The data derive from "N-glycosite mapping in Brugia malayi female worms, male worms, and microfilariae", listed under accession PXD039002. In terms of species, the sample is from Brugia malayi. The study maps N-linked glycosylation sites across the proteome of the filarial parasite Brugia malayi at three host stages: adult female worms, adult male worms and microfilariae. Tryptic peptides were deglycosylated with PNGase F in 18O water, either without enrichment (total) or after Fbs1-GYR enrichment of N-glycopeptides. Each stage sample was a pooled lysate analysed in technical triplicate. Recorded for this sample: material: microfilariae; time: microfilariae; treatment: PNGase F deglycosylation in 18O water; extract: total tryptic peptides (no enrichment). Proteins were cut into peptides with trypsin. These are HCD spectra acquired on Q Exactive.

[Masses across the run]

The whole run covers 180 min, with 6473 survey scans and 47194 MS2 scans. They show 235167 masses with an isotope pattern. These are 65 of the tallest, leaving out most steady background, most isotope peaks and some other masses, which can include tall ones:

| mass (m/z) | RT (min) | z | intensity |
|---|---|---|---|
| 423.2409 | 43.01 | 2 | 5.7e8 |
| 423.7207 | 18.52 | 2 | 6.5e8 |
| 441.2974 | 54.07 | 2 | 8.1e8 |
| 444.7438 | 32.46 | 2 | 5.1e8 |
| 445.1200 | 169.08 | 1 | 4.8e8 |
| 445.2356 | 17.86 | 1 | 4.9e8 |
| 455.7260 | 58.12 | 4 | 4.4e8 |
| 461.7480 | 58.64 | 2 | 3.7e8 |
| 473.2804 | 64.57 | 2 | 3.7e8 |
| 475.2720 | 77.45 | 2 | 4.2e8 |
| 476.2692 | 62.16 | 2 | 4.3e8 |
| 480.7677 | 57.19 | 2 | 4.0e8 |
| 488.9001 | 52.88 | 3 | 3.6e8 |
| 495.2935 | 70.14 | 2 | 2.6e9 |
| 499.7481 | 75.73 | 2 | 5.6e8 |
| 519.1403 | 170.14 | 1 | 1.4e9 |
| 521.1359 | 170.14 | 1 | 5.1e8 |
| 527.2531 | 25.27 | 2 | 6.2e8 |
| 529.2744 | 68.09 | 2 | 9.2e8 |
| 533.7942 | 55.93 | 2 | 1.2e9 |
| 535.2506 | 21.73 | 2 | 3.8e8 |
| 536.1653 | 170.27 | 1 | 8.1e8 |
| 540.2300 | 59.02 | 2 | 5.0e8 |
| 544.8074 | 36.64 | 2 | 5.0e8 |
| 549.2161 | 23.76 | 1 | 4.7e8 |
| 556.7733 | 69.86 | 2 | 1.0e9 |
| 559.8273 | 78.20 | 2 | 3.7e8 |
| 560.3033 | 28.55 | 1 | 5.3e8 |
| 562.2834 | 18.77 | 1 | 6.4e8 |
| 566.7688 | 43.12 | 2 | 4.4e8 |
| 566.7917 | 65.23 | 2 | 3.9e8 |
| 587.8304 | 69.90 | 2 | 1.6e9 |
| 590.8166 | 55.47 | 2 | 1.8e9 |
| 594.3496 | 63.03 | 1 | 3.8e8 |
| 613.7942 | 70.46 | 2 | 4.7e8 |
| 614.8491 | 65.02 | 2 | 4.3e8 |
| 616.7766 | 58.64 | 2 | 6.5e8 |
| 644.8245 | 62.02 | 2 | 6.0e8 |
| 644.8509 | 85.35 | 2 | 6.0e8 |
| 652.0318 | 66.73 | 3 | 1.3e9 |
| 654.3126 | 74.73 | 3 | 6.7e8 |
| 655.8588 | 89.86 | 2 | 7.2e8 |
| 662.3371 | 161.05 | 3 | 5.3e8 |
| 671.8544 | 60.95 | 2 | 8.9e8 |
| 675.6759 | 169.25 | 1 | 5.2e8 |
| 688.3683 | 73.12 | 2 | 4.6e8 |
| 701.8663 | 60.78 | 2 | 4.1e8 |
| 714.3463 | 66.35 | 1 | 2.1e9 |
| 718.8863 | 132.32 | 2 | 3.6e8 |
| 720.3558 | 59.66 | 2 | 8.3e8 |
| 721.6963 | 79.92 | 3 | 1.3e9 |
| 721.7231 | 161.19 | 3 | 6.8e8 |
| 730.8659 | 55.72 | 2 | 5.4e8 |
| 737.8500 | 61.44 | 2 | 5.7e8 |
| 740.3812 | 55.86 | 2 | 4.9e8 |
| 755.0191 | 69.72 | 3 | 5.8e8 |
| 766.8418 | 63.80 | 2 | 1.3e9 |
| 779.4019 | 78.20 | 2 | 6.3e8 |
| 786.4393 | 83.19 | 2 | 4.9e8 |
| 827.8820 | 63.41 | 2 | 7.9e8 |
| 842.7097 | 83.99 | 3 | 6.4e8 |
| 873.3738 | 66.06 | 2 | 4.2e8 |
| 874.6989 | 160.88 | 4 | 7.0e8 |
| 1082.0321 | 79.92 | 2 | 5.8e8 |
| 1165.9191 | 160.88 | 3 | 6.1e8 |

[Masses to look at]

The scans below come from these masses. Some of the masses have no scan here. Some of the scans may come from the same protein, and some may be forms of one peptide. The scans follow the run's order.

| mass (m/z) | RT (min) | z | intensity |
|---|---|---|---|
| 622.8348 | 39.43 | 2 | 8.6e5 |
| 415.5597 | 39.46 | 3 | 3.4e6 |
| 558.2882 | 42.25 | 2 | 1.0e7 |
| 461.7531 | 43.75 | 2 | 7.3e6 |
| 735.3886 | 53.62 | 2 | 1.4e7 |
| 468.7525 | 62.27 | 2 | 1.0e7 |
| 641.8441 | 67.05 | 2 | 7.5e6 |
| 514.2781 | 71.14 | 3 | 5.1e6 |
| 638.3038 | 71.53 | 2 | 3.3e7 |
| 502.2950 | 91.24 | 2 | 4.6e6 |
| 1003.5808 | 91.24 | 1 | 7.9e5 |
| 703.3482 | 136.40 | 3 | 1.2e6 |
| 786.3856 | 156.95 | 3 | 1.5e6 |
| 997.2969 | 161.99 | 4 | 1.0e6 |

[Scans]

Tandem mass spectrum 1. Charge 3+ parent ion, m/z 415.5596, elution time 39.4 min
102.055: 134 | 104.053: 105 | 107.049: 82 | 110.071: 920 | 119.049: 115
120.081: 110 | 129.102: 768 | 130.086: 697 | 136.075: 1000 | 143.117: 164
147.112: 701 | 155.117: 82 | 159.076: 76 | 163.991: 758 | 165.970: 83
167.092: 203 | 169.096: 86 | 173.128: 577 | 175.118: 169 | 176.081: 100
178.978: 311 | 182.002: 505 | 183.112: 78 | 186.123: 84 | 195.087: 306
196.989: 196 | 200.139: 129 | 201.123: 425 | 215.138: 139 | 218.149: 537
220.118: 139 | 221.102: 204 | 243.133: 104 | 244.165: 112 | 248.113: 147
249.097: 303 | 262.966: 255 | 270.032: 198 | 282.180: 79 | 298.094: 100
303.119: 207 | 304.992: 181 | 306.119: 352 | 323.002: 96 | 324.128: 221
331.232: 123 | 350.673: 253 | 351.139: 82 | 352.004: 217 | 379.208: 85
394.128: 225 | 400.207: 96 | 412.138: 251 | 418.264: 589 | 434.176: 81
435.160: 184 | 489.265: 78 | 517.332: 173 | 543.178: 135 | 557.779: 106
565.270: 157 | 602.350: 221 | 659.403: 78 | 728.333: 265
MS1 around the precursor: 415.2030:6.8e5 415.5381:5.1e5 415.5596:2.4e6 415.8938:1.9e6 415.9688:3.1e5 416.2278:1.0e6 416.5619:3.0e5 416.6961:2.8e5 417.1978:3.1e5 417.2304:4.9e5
Assigned peaks: 147.11 y1 +K | 218.15 y2 +A | 331.23 y3 +L | 418.26 y4 +S | 517.33 y5 +V | 379.21 b3 +LQH | 565.27 b5 +GE | 728.33 b6 +Y | 129.10 y1-H2O | 130.09 y1-NH3 | 200.14 y2-H2O | 201.12 y2-NH3 | 557.78 y10-NH3²⁺ | 306.12 internal-HGE-H2O | 324.13 internal-HGE | 102.06 E immonium | 110.07 H immonium | 136.08 Y immonium
Candidate sequences:
1) LQHGEYVSLAK: 0.99
From: long-chain-fatty-acid--CoA ligase (Bma-acs-4.1, A0A4E9F6P6)

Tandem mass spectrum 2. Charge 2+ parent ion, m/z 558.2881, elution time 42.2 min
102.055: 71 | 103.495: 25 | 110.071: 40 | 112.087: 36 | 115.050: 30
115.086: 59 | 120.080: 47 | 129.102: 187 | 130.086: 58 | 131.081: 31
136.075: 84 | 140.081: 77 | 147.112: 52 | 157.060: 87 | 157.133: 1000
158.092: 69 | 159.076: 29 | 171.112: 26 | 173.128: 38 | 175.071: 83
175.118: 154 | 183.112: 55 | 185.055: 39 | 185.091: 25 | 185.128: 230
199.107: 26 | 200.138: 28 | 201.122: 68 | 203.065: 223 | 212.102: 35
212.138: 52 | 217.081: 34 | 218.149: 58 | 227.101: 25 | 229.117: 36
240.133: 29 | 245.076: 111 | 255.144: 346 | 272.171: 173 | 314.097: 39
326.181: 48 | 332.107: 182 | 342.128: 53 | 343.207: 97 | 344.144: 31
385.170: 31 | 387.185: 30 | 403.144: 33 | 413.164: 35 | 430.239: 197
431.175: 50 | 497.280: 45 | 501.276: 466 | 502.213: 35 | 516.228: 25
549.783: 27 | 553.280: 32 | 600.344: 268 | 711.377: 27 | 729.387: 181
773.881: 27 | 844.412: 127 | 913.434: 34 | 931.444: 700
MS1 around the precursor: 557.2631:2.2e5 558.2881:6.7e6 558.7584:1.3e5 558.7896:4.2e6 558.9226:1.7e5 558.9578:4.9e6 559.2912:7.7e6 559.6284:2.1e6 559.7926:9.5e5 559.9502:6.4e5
Assigned peaks: 175.12 y1 +R | 272.17 y2 +P | 343.21 y3 +A | 430.24 y4 +S | 501.28 y5 +A | 600.34 y6 +V | 729.39 y7 +E | 931.44 y9 +SD | 185.13 b2 +AI | 387.19 b4 +SD | 516.23 b5 +E | 158.09 y1-NH3 | 255.14 y2-NH3 | 326.18 y3-NH3 | 711.38 y7-H2O | 913.43 y9-H2O | 157.13 a2 | 131.08 internal-AS-CO | 159.08 internal-AS | 171.11 internal-VA | 173.13 internal-IS-CO | 175.07 internal-SD-CO | 183.11 internal-IS-H2O | 185.06 internal-SD-H2O | 201.12 internal-IS | 203.07 internal-SD | 217.08 internal-DE-CO | 229.12 internal-EV | 245.08 internal-DE | 314.10 internal-SDE-H2O | 332.11 internal-SDE | 344.14 internal-DEV | 431.18 internal-SDEV | 102.06 E immonium | 112.09 R-NH3 immonium
Candidate sequences:
1) AISDEVASAPR: 0.99
From: long-chain-fatty-acid--CoA ligase (Bma-acs-4.1, A0A4E9F6P6)

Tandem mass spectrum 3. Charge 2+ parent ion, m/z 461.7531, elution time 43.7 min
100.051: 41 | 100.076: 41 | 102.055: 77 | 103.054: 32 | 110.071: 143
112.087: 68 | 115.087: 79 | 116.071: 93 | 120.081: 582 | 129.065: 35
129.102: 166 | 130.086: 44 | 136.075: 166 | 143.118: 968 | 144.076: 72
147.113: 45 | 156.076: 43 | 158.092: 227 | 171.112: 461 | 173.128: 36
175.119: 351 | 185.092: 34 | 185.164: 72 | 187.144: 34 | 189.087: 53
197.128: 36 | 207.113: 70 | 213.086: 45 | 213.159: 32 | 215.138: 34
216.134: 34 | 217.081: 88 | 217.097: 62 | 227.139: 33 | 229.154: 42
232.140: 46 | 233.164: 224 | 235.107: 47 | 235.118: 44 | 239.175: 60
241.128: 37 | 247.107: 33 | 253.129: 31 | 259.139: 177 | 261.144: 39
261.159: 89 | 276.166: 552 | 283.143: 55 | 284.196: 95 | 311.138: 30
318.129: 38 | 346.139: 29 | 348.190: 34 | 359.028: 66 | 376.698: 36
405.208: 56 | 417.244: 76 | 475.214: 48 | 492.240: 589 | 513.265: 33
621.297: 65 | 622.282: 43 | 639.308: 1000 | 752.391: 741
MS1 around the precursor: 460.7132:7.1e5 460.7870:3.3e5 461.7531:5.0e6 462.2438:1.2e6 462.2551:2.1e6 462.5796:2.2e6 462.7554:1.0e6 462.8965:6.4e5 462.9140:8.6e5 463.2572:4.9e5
Assigned peaks: 175.12 y1 +R | 276.17 y2 +T | 405.21 y3 +E | 492.24 y4 +S | 639.31 y5 +F | 752.39 y6 +I | 376.70 y6²⁺ | 171.11 b2 +AV | 284.20 b3 +I | 158.09 y1-NH3 | 259.14 y2-NH3 | 475.21 y4-NH3 | 621.30 y5-H2O | 622.28 y5-NH3 | 143.12 a2 | 185.16 internal-VI-CO | 189.09 internal-SE-CO | 207.11 internal-FS-CO | 213.16 internal-VI | 217.08 internal-SE | 217.10 internal-FS-H2O | 233.16 internal-IF-CO | 235.11 internal-FS | 261.16 internal-IF | 318.13 internal-SET | 348.19 internal-IFS | 102.06 E immonium | 112.09 R-NH3 immonium | 120.08 F immonium
Candidate sequences:
1) AVIFSETR: 0.99
From: long-chain-fatty-acid--CoA ligase (Bma-acs-4.1, A0A4E9F6P6)

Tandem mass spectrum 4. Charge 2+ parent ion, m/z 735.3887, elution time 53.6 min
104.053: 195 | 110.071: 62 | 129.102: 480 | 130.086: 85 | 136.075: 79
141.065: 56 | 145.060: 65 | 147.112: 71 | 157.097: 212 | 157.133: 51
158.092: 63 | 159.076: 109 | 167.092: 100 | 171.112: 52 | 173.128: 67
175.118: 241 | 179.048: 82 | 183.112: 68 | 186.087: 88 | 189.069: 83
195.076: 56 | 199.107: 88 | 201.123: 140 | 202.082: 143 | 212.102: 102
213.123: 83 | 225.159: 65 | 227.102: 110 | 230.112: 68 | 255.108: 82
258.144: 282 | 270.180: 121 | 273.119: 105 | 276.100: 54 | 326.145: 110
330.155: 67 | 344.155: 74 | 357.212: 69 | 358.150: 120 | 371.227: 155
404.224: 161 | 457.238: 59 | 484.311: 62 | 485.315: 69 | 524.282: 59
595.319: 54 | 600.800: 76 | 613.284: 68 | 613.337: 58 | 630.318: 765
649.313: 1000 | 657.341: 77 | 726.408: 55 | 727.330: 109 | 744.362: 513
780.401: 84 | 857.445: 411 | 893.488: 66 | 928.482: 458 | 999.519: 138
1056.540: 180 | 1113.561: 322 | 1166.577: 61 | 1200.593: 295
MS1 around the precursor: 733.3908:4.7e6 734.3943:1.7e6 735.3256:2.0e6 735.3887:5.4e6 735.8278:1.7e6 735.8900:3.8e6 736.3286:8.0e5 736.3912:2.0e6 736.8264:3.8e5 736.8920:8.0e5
Assigned peaks: 175.12 y1 +R | 404.22 y3 +TQ | 630.32 y5 +PE | 744.36 y6 +N | 857.45 y7 +L | 928.48 y8 +A | 999.52 y9 +A | 1056.54 y10 +G | 1113.56 y11 +G | 1200.59 y12 +S | 600.80 y12²⁺ | 657.34 y13²⁺ +L | 157.10 b2 +GV | 270.18 b3 +L | 357.21 b4 +S | 726.41 b9 | 158.09 y1-NH3 | 727.33 y6-NH3 | 524.28 b7-H2O | 595.32 b8-H2O | 129.10 a2 | 145.06 internal-SG | 173.13 internal-LS-CO | 183.11 internal-LS-H2O | 186.09 internal-GGA | 199.11 internal-PE-CO | 201.12 internal-LS | 202.08 internal-SGG | 212.10 internal-NP | 227.10 internal-PE | 230.11 internal-TQ | 258.14 internal-LSG | 273.12 internal-SGGA
Candidate sequences:
1) GVLSGGAALNPETQR: 0.99
From: long-chain-fatty-acid--CoA ligase (Bma-acs-4.1, A0A4E9F6P6)

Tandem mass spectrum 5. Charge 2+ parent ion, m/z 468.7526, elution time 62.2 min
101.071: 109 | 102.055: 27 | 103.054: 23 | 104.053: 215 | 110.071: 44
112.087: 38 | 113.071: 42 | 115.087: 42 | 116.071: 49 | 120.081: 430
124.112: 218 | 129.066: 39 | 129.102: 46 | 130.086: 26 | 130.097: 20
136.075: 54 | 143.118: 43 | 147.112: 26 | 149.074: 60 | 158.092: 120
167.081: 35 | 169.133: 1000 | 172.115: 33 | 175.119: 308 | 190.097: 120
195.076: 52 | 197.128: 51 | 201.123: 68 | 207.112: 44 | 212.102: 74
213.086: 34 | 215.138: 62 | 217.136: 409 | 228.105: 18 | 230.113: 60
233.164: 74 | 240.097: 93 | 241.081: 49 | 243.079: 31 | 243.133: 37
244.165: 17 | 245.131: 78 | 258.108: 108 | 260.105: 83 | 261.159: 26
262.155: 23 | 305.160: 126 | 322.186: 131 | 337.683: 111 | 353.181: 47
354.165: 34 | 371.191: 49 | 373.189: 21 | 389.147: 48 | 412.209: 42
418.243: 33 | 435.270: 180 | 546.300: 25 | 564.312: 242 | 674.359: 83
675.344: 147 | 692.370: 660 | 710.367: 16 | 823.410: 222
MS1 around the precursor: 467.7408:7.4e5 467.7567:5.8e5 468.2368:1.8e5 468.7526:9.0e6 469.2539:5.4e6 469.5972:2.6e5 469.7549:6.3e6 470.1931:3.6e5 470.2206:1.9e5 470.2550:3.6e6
Assigned peaks: 175.12 y1 +R | 322.19 y2 +F | 435.27 y3 +L | 564.31 y4 +E | 692.37 y5 +Q | 823.41 y6 +M | 412.21 y6²⁺ | 245.13 b2 +LM | 373.19 b3 +Q | 158.09 y1-NH3 | 305.16 y2-NH3 | 418.24 y3-NH3 | 546.30 y4-H2O | 674.36 y5-H2O | 675.34 y5-NH3 | 337.68 y5-H2O²⁺ | 217.14 a2 | 215.14 internal-EL-CO | 230.11 internal-QE-CO | 233.16 internal-LF-CO | 240.10 internal-QE-H2O | 243.13 internal-EL | 258.11 internal-QE | 260.11 internal-MQ | 261.16 internal-LF | 353.18 internal-QEL-H2O | 371.19 internal-QEL | 389.15 internal-MQE | 101.07 Q immonium | 102.06 E immonium | 104.05 M immonium | 112.09 R-NH3 immonium | 120.08 F immonium
Candidate sequences:
1) LMQELFR: 0.99
From: long-chain-fatty-acid--CoA ligase (Bma-acs-4.1, A0A4E9F6P6)

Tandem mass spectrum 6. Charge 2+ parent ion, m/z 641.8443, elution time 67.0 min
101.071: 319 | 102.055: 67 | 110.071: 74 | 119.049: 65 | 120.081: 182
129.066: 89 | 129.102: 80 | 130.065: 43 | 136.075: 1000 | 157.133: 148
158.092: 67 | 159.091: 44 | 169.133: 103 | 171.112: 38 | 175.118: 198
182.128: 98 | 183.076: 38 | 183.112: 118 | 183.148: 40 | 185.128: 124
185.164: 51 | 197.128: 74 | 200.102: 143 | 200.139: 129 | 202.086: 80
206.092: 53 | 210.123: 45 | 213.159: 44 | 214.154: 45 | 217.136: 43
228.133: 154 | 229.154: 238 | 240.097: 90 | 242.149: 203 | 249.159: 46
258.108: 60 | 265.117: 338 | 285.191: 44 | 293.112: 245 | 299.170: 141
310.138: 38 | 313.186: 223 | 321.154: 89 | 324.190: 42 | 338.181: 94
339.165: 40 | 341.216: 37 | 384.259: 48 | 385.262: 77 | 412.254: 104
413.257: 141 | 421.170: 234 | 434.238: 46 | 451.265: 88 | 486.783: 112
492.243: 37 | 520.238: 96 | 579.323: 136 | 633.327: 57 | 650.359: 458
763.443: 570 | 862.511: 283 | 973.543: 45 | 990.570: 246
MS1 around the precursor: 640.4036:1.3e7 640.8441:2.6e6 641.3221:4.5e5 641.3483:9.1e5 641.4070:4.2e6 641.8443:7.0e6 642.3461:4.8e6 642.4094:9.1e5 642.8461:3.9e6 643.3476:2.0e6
Assigned peaks: 175.12 y1 +R | 338.18 y2 +Y | 451.27 y3 +L | 579.32 y4 +Q | 650.36 y5 +A | 763.44 y6 +I | 862.51 y7 +V | 990.57 y8 +Q | 293.11 b2 +YE | 421.17 b3 +Q | 520.24 b4 +V | 633.33 b5 +I | 158.09 y1-NH3 | 321.15 y2-NH3 | 434.24 y3-NH3 | 973.54 y8-NH3 | 265.12 a2 | 492.24 a4 | 157.13 internal-IA-CO | 185.13 internal-IA | 185.16 internal-VI-CO | 200.10 internal-AQ | 200.14 internal-QV-CO | 213.16 internal-VI | 214.15 internal-QL-CO | 228.13 internal-QV | 240.10 internal-EQ-H2O | 242.15 internal-QL | 258.11 internal-EQ | 313.19 internal-IAQ | 341.22 internal-QVI | 412.25 internal-QVIA | 101.07 Q immonium | 102.06 E immonium | 136.08 Y immonium
Candidate sequences:
1) YEQVIAQLYR: 0.99
From: long-chain-fatty-acid--CoA ligase (Bma-acs-4.1, A0A4E9F6P6)

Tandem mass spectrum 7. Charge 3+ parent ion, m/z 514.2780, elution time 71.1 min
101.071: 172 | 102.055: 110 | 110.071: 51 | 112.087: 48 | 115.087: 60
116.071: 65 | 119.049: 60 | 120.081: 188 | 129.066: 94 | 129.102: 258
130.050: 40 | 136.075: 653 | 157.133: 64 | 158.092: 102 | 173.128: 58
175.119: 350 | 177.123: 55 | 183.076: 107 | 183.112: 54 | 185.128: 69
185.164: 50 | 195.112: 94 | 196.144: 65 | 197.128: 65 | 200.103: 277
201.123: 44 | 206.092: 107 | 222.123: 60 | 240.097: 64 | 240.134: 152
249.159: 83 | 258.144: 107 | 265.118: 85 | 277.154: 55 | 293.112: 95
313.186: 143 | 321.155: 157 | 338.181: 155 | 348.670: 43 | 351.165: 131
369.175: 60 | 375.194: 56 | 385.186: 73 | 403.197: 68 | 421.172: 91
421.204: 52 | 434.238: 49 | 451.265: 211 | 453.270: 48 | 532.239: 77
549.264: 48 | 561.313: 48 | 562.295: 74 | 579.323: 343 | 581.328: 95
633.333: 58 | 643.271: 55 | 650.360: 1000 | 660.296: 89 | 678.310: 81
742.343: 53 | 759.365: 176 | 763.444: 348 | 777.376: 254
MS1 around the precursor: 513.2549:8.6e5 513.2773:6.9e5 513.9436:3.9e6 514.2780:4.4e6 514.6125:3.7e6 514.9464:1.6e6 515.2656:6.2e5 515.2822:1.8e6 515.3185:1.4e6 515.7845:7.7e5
Assigned peaks: 175.12 y1 +R | 338.18 y2 +Y | 451.27 y3 +L | 579.32 y4 +Q | 650.36 y5 +A | 763.44 y6 +I | 258.14 b2 +EK | 421.20 b3 +Y | 678.31 b5 +EQ | 777.38 b6 +V | 158.09 y1-NH3 | 321.16 y2-NH3 | 434.24 y3-NH3 | 561.31 y4-H2O | 562.30 y4-NH3 | 633.33 y5-NH3 | 240.13 b2-H2O | 403.20 b3-H2O | 532.24 b4-H2O | 660.30 b5-H2O | 759.37 b6-H2O | 102.06 a1 | 157.13 internal-IA-CO | 185.13 internal-IA | 200.10 internal-AQ | 249.16 internal-LY-CO | 265.12 internal-YE-CO | 277.15 internal-LY | 293.11 internal-YE | 313.19 internal-IAQ | 421.17 internal-YEQ | 549.26 internal-KYEQ | 101.07 Q immonium | 112.09 R-NH3 immonium | 136.08 Y immonium
Candidate sequences:
1) EKYEQVIAQLYR at M+1: 0.99
From: long-chain-fatty-acid--CoA ligase (Bma-acs-4.1, A0A4E9F6P6)

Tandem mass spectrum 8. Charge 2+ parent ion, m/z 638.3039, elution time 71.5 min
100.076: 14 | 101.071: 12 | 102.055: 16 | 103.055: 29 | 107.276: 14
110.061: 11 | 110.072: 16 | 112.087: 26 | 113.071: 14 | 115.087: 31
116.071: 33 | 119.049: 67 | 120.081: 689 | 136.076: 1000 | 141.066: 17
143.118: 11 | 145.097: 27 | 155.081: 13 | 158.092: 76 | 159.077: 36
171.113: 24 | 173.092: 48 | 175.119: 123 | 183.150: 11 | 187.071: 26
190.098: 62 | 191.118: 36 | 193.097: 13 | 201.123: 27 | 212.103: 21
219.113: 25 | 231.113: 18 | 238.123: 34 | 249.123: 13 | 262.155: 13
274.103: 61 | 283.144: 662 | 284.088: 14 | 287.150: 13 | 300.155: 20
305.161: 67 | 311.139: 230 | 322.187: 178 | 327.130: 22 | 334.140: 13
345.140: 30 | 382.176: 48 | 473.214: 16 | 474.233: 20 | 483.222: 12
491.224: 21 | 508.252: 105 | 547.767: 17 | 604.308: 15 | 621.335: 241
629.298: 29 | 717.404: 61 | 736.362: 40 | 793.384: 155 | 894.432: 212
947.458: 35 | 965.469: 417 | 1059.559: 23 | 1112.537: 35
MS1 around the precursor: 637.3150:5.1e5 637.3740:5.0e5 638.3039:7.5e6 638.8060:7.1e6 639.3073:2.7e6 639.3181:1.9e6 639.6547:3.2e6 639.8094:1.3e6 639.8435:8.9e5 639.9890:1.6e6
Assigned peaks: 175.12 y1 +R | 322.19 y2 +F | 508.25 y4 +GE | 621.34 y5 +I | 736.36 y6 +D | 793.38 y7 +G | 894.43 y8 +T | 965.47 y9 +A | 1112.54 y10 +F | 311.14 b2 +YF | 382.18 b3 +A | 483.22 b4 +T | 158.09 y1-NH3 | 305.16 y2-NH3 | 491.22 y4-NH3 | 604.31 y5-NH3 | 947.46 y9-H2O | 474.23 y9-H2O²⁺ | 547.77 y10-H2O²⁺ | 283.14 a2 | 629.30 parent-H2O²⁺ | 141.07 internal-TG-H2O | 143.12 internal-IG-CO | 145.10 internal-AT-CO | 155.08 internal-AT-H2O | 159.08 internal-TG | 171.11 internal-IG | 173.09 internal-AT | 187.07 internal-GE | 191.12 internal-FA-CO | 219.11 internal-FA | 274.10 internal-TGD | 300.16 internal-IGE | 334.14 internal-GEF | 345.14 internal-ATGD | 102.06 E immonium | 112.09 R-NH3 immonium | 120.08 F immonium | 136.08 Y immonium
Candidate sequences:
1) YFATGDIGEFR: 0.99
From: long-chain-fatty-acid--CoA ligase (Bma-acs-4.1, A0A4E9F6P6)

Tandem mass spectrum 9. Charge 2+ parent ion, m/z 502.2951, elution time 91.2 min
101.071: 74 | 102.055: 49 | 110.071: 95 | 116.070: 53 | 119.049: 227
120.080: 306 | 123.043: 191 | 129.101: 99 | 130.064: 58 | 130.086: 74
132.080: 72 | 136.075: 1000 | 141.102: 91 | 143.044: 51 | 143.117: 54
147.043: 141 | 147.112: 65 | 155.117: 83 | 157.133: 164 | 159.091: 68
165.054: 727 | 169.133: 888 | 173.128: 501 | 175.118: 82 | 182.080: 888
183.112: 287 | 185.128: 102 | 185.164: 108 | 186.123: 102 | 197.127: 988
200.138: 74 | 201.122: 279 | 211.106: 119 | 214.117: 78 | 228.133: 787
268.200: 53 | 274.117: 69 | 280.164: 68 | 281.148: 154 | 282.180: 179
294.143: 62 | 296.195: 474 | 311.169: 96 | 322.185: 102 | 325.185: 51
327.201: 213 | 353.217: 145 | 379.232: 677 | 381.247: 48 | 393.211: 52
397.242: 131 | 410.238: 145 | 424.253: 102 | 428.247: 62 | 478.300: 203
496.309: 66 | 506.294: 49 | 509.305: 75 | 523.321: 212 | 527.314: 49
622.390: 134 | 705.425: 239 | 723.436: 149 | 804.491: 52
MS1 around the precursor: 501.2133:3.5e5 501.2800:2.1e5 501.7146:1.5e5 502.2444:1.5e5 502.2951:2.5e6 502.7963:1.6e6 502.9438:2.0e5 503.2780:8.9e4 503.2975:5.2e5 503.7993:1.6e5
Assigned peaks: 182.08 y1 +Y | 281.15 y2 +V | 228.13 b2 +IN | 327.20 b3 +V | 424.25 b4 +P | 523.32 b5 +V | 622.39 b6 +V | 723.44 b7 +T | 211.11 b2-NH3 | 506.29 b5-NH3 | 705.43 b7-H2O | 804.49 b8-H2O | 200.14 a2 | 296.20 internal-VPV | 311.17 internal-NVP | 397.24 internal-PVVT | 410.24 internal-NVPV | 496.31 internal-PVVTV | 136.08 Y immonium
Candidate sequences:
1) INVPVVTVY: 0.99
From: long-chain-fatty-acid--CoA ligase (Bma-acs-4.1, A0A4E9F6P6)

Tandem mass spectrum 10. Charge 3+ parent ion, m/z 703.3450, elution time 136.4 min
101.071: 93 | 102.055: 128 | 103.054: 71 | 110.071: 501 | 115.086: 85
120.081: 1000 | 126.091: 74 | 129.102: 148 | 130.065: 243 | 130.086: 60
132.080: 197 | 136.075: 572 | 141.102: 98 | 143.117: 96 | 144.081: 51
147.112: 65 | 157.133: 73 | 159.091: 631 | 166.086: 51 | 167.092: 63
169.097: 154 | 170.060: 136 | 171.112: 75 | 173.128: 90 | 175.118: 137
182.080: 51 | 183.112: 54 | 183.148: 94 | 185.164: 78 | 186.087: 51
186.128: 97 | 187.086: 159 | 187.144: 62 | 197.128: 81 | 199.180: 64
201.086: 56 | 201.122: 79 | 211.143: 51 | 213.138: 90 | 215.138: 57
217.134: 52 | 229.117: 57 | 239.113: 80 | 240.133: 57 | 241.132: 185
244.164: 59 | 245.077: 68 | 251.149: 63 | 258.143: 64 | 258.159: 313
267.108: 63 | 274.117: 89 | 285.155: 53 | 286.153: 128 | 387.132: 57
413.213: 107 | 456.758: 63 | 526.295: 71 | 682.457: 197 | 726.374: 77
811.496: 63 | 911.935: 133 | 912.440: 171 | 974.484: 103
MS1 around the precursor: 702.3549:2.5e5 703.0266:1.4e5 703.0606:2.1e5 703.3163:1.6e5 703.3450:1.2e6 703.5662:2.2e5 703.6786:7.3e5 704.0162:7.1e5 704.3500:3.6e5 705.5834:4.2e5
Assigned peaks: 147.11 y1 +K | 413.21 y3 +HE | 526.30 y4 +I | 726.37 y6 +AE | 974.48 y8 +TF | 911.94 y15²⁺ | 286.15 b2 +WV | 129.10 y1-H2O | 130.09 y1-NH3 | 258.14 y2-H2O | 258.16 a2 | 143.12 internal-LG-CO | 171.11 internal-LG | 201.09 internal-AE | 239.11 internal-HE-CO | 251.15 internal-IH | 267.11 internal-HE | 274.12 internal-SW | 285.16 internal-LGN | 101.07 Q immonium | 102.06 E immonium | 110.07 H immonium | 120.08 F immonium | 136.08 Y immonium | 159.09 W immonium | 912.44 y15²⁺ iso1
Candidate sequences:
1) WVLGNYSWQTFAEIHEK: 0.90
From: long-chain-fatty-acid--CoA ligase (Bma-acs-4.1, A0A4E9F6P6)

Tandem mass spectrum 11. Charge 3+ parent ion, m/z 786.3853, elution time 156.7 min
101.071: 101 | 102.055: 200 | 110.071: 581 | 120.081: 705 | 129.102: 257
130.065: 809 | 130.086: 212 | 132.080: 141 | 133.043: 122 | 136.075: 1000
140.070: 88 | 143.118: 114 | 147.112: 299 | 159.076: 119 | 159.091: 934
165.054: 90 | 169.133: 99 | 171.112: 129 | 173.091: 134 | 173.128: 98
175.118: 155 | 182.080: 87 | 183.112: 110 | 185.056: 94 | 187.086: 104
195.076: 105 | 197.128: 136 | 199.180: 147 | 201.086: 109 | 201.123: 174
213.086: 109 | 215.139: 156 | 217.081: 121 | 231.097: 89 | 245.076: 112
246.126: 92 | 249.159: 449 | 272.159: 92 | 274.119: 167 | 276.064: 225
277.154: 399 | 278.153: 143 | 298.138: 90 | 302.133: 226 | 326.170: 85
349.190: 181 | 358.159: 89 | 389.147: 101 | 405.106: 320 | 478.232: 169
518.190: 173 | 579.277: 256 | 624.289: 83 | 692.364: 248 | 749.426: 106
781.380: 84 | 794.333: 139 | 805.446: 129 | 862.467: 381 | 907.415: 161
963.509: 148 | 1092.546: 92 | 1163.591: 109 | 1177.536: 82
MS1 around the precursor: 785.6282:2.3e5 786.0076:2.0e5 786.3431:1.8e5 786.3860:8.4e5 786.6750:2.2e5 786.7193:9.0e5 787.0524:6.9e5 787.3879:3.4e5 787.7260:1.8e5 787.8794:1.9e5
Assigned peaks: 147.11 y1 +K | 278.15 y2 +M | 349.19 y3 +A | 478.23 y4 +E | 579.28 y5 +T | 692.36 y6 +L | 805.45 y7 +L | 862.47 y8 +G | 963.51 y9 +T | 1092.55 y10 +E | 1163.59 y11 +A | 277.15 b2 +IY | 794.33 b6 | 907.42 b7 +I | 129.10 y1-H2O | 130.09 y1-NH3 | 249.16 a2 | 143.12 internal-GL-CO | 159.08 internal-TG | 171.11 internal-GL | 173.09 internal-TA | 197.13 internal-LT-H2O | 201.09 internal-AE | 213.09 internal-ET-H2O | 215.14 internal-LT | 217.08 internal-DE-CO | 231.10 internal-ET | 245.08 internal-DE | 246.13 internal-LC(+57.02)-CO | 272.16 internal-TGL | 274.12 internal-LC(+57.02) | 276.06 internal-C(+57.02)D | 302.13 internal-TAE | 358.16 internal-DEI | 389.15 internal-LC(+57.02)D | 405.11 internal-C(+57.02)DE | 518.19 internal-LC(+57.02)DE | 102.06 E immonium | 133.04 C(cam) immonium | 136.08 Y immonium | 159.09 W immonium
Candidate sequences:
1) IYLC(+57.02)DEIWTAETGLLTEAMK: 0.99
From: long-chain-fatty-acid--CoA ligase (Bma-acs-4.1, A0A4E9F6P6)

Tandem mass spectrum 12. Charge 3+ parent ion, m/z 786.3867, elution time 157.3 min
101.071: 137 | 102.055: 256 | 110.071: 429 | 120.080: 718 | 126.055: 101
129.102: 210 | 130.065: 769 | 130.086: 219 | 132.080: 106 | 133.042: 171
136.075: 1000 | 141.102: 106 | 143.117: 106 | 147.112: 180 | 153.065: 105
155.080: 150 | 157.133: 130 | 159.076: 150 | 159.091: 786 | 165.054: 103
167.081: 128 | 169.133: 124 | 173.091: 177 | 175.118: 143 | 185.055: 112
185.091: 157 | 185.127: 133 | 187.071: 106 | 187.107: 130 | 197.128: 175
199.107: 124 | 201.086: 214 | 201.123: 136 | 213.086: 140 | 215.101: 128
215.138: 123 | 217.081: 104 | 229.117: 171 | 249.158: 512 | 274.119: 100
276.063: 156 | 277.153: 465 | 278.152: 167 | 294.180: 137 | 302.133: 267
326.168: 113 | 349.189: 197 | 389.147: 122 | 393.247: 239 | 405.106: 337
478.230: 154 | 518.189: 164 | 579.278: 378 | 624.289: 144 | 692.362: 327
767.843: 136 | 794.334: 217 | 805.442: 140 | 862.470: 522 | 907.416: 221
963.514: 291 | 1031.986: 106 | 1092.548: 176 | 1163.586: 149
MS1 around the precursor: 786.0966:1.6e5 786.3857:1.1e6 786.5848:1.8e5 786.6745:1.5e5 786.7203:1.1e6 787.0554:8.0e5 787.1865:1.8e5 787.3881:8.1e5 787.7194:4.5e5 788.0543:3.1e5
Same precursor as scan 11. The peaks in common include scan 11's y4, y5, y6, y7, y8, y9, y10 and y11.
Assigned peaks: 147.11 y1 +K | 278.15 y2 +M | 349.19 y3 +A | 478.23 y4 +E | 579.28 y5 +T | 692.36 y6 +L | 805.44 y7 +L | 862.47 y8 +G | 963.51 y9 +T | 1092.55 y10 +E | 1163.59 y11 +A | 277.15 b2 +IY | 794.33 b6 | 907.42 b7 +I | 129.10 y1-H2O | 130.09 y1-NH3 | 1031.99 y18-H2O²⁺ | 249.16 a2 | 155.08 internal-TA-H2O | 159.08 internal-TG | 173.09 internal-TA | 197.13 internal-LT-H2O | 201.09 internal-AE | 215.14 internal-LT | 274.12 internal-LC(+57.02) | 276.06 internal-C(+57.02)D | 302.13 internal-TAE | 389.15 internal-LC(+57.02)D | 405.11 internal-C(+57.02)DE | 518.19 internal-LC(+57.02)DE | 102.06 E immonium | 133.04 C(cam) immonium | 136.08 Y immonium | 159.09 W immonium
Candidate sequences:
1) IYLC(+57.02)DEIWTAETGLLTEAMK: 0.99
From: long-chain-fatty-acid--CoA ligase (Bma-acs-4.1, A0A4E9F6P6)

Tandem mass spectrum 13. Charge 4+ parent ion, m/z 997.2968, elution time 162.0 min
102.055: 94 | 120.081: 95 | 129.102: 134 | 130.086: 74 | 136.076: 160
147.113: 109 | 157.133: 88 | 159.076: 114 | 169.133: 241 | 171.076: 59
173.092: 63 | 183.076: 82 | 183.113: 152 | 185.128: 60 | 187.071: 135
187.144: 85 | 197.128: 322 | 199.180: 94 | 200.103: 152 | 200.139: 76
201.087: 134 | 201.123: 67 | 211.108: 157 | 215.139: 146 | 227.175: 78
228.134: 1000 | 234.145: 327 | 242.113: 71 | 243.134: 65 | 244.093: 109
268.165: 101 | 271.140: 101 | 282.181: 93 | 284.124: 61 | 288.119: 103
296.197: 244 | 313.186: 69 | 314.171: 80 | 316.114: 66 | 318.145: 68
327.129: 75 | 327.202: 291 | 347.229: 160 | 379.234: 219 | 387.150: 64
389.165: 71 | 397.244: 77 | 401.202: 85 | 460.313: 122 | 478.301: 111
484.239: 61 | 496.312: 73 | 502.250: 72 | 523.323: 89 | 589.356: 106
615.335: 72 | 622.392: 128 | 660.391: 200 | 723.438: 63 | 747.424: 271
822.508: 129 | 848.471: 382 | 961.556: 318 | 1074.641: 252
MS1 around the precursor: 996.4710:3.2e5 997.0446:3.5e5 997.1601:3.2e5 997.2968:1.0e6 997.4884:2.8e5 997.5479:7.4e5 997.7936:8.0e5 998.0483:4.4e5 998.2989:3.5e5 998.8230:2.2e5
Assigned peaks: 147.11 y1 +K | 234.15 y2 +S | 347.23 y3 +L | 460.31 y4 +L | 589.36 y5 +E | 660.39 y6 +A | 747.42 y7 +S | 848.47 y8 +T | 961.56 y9 +I | 1074.64 y10 +L | 228.13 b2 +IN | 327.20 b3 +V | 523.32 b5 +PV | 622.39 b6 +V | 723.44 b7 +T | 822.51 b8 +V | 129.10 y1-H2O | 130.09 y1-NH3 | 211.11 b2-NH3 | 200.14 a2 | 157.13 internal-AI-CO | 159.08 internal-SA | 169.13 internal-VP-CO | 173.09 internal-AT | 183.08 internal-EA-H2O | 183.11 internal-VT-H2O | 185.13 internal-AI | 187.07 internal-GE | 187.14 internal-TL-CO | 197.13 internal-VP | 199.18 internal-LL-CO | 200.10 internal-AQ | 201.09 internal-EA | 201.12 internal-VT | 215.14 internal-TL | 227.18 internal-LL | 243.13 internal-EL | 244.09 internal-NE | 271.14 internal-AQA | 288.12 internal-SAE | 296.20 internal-VPV | 313.19 internal-IAQ | 314.17 internal-EAI | 316.11 internal-GEE | 387.15 internal-GEEA | 389.17 internal-TSAE | 397.24 internal-PVVT | 401.20 internal-TLGE | 496.31 internal-PVVTV | 102.06 E immonium | 136.08 Y immonium
Candidate sequences:
1) INVPVVTVYATLGEEAIAQAINETEATLLITSAELLSK at M+1: 0.90
From: long-chain-fatty-acid--CoA ligase (Bma-acs-4.1, A0A4E9F6P6)

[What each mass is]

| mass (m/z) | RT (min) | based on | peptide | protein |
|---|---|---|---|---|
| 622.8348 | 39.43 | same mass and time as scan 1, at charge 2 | LQHGEYVSLAK | Bma-acs-4.1 |
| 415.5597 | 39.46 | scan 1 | LQHGEYVSLAK | Bma-acs-4.1 |
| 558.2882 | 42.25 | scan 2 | AISDEVASAPR | Bma-acs-4.1 |
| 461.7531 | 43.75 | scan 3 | AVIFSETR | Bma-acs-4.1 |
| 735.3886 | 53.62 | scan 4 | GVLSGGAALNPETQR | Bma-acs-4.1 |
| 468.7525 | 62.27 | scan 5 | LMQELFR | Bma-acs-4.1 |
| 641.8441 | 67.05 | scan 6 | YEQVIAQLYR | Bma-acs-4.1 |
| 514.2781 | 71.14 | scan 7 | EKYEQVIAQLYR at M+1 | Bma-acs-4.1 |
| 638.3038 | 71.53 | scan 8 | YFATGDIGEFR | Bma-acs-4.1 |
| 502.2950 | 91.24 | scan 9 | INVPVVTVY | Bma-acs-4.1 |
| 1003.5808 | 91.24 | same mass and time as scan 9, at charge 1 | INVPVVTVY | Bma-acs-4.1 |
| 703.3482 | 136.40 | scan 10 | WVLGNYSWQTFAEIHEK | Bma-acs-4.1 |
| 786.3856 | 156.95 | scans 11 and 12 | IYLC(+57.02)DEIWTAETGLLTEAMK | Bma-acs-4.1 |
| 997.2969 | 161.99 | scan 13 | INVPVVTVYATLGEEAIAQAINETEATLLITSAELLSK at M+1 | Bma-acs-4.1 |

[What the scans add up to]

- Scans 1, 2, 3, 4, 5, 6, 7, 8, 9, 10, 11, 12 and 13: 12 peptides of long-chain-fatty-acid--CoA ligase (Bma-acs-4.1, A0A4E9F6P6). These scans cover residues 139-155, 173-180, 193-230, 405-422, 459-473, 569-579, 596-606, 691-710 and 718-729 of its 735 residues.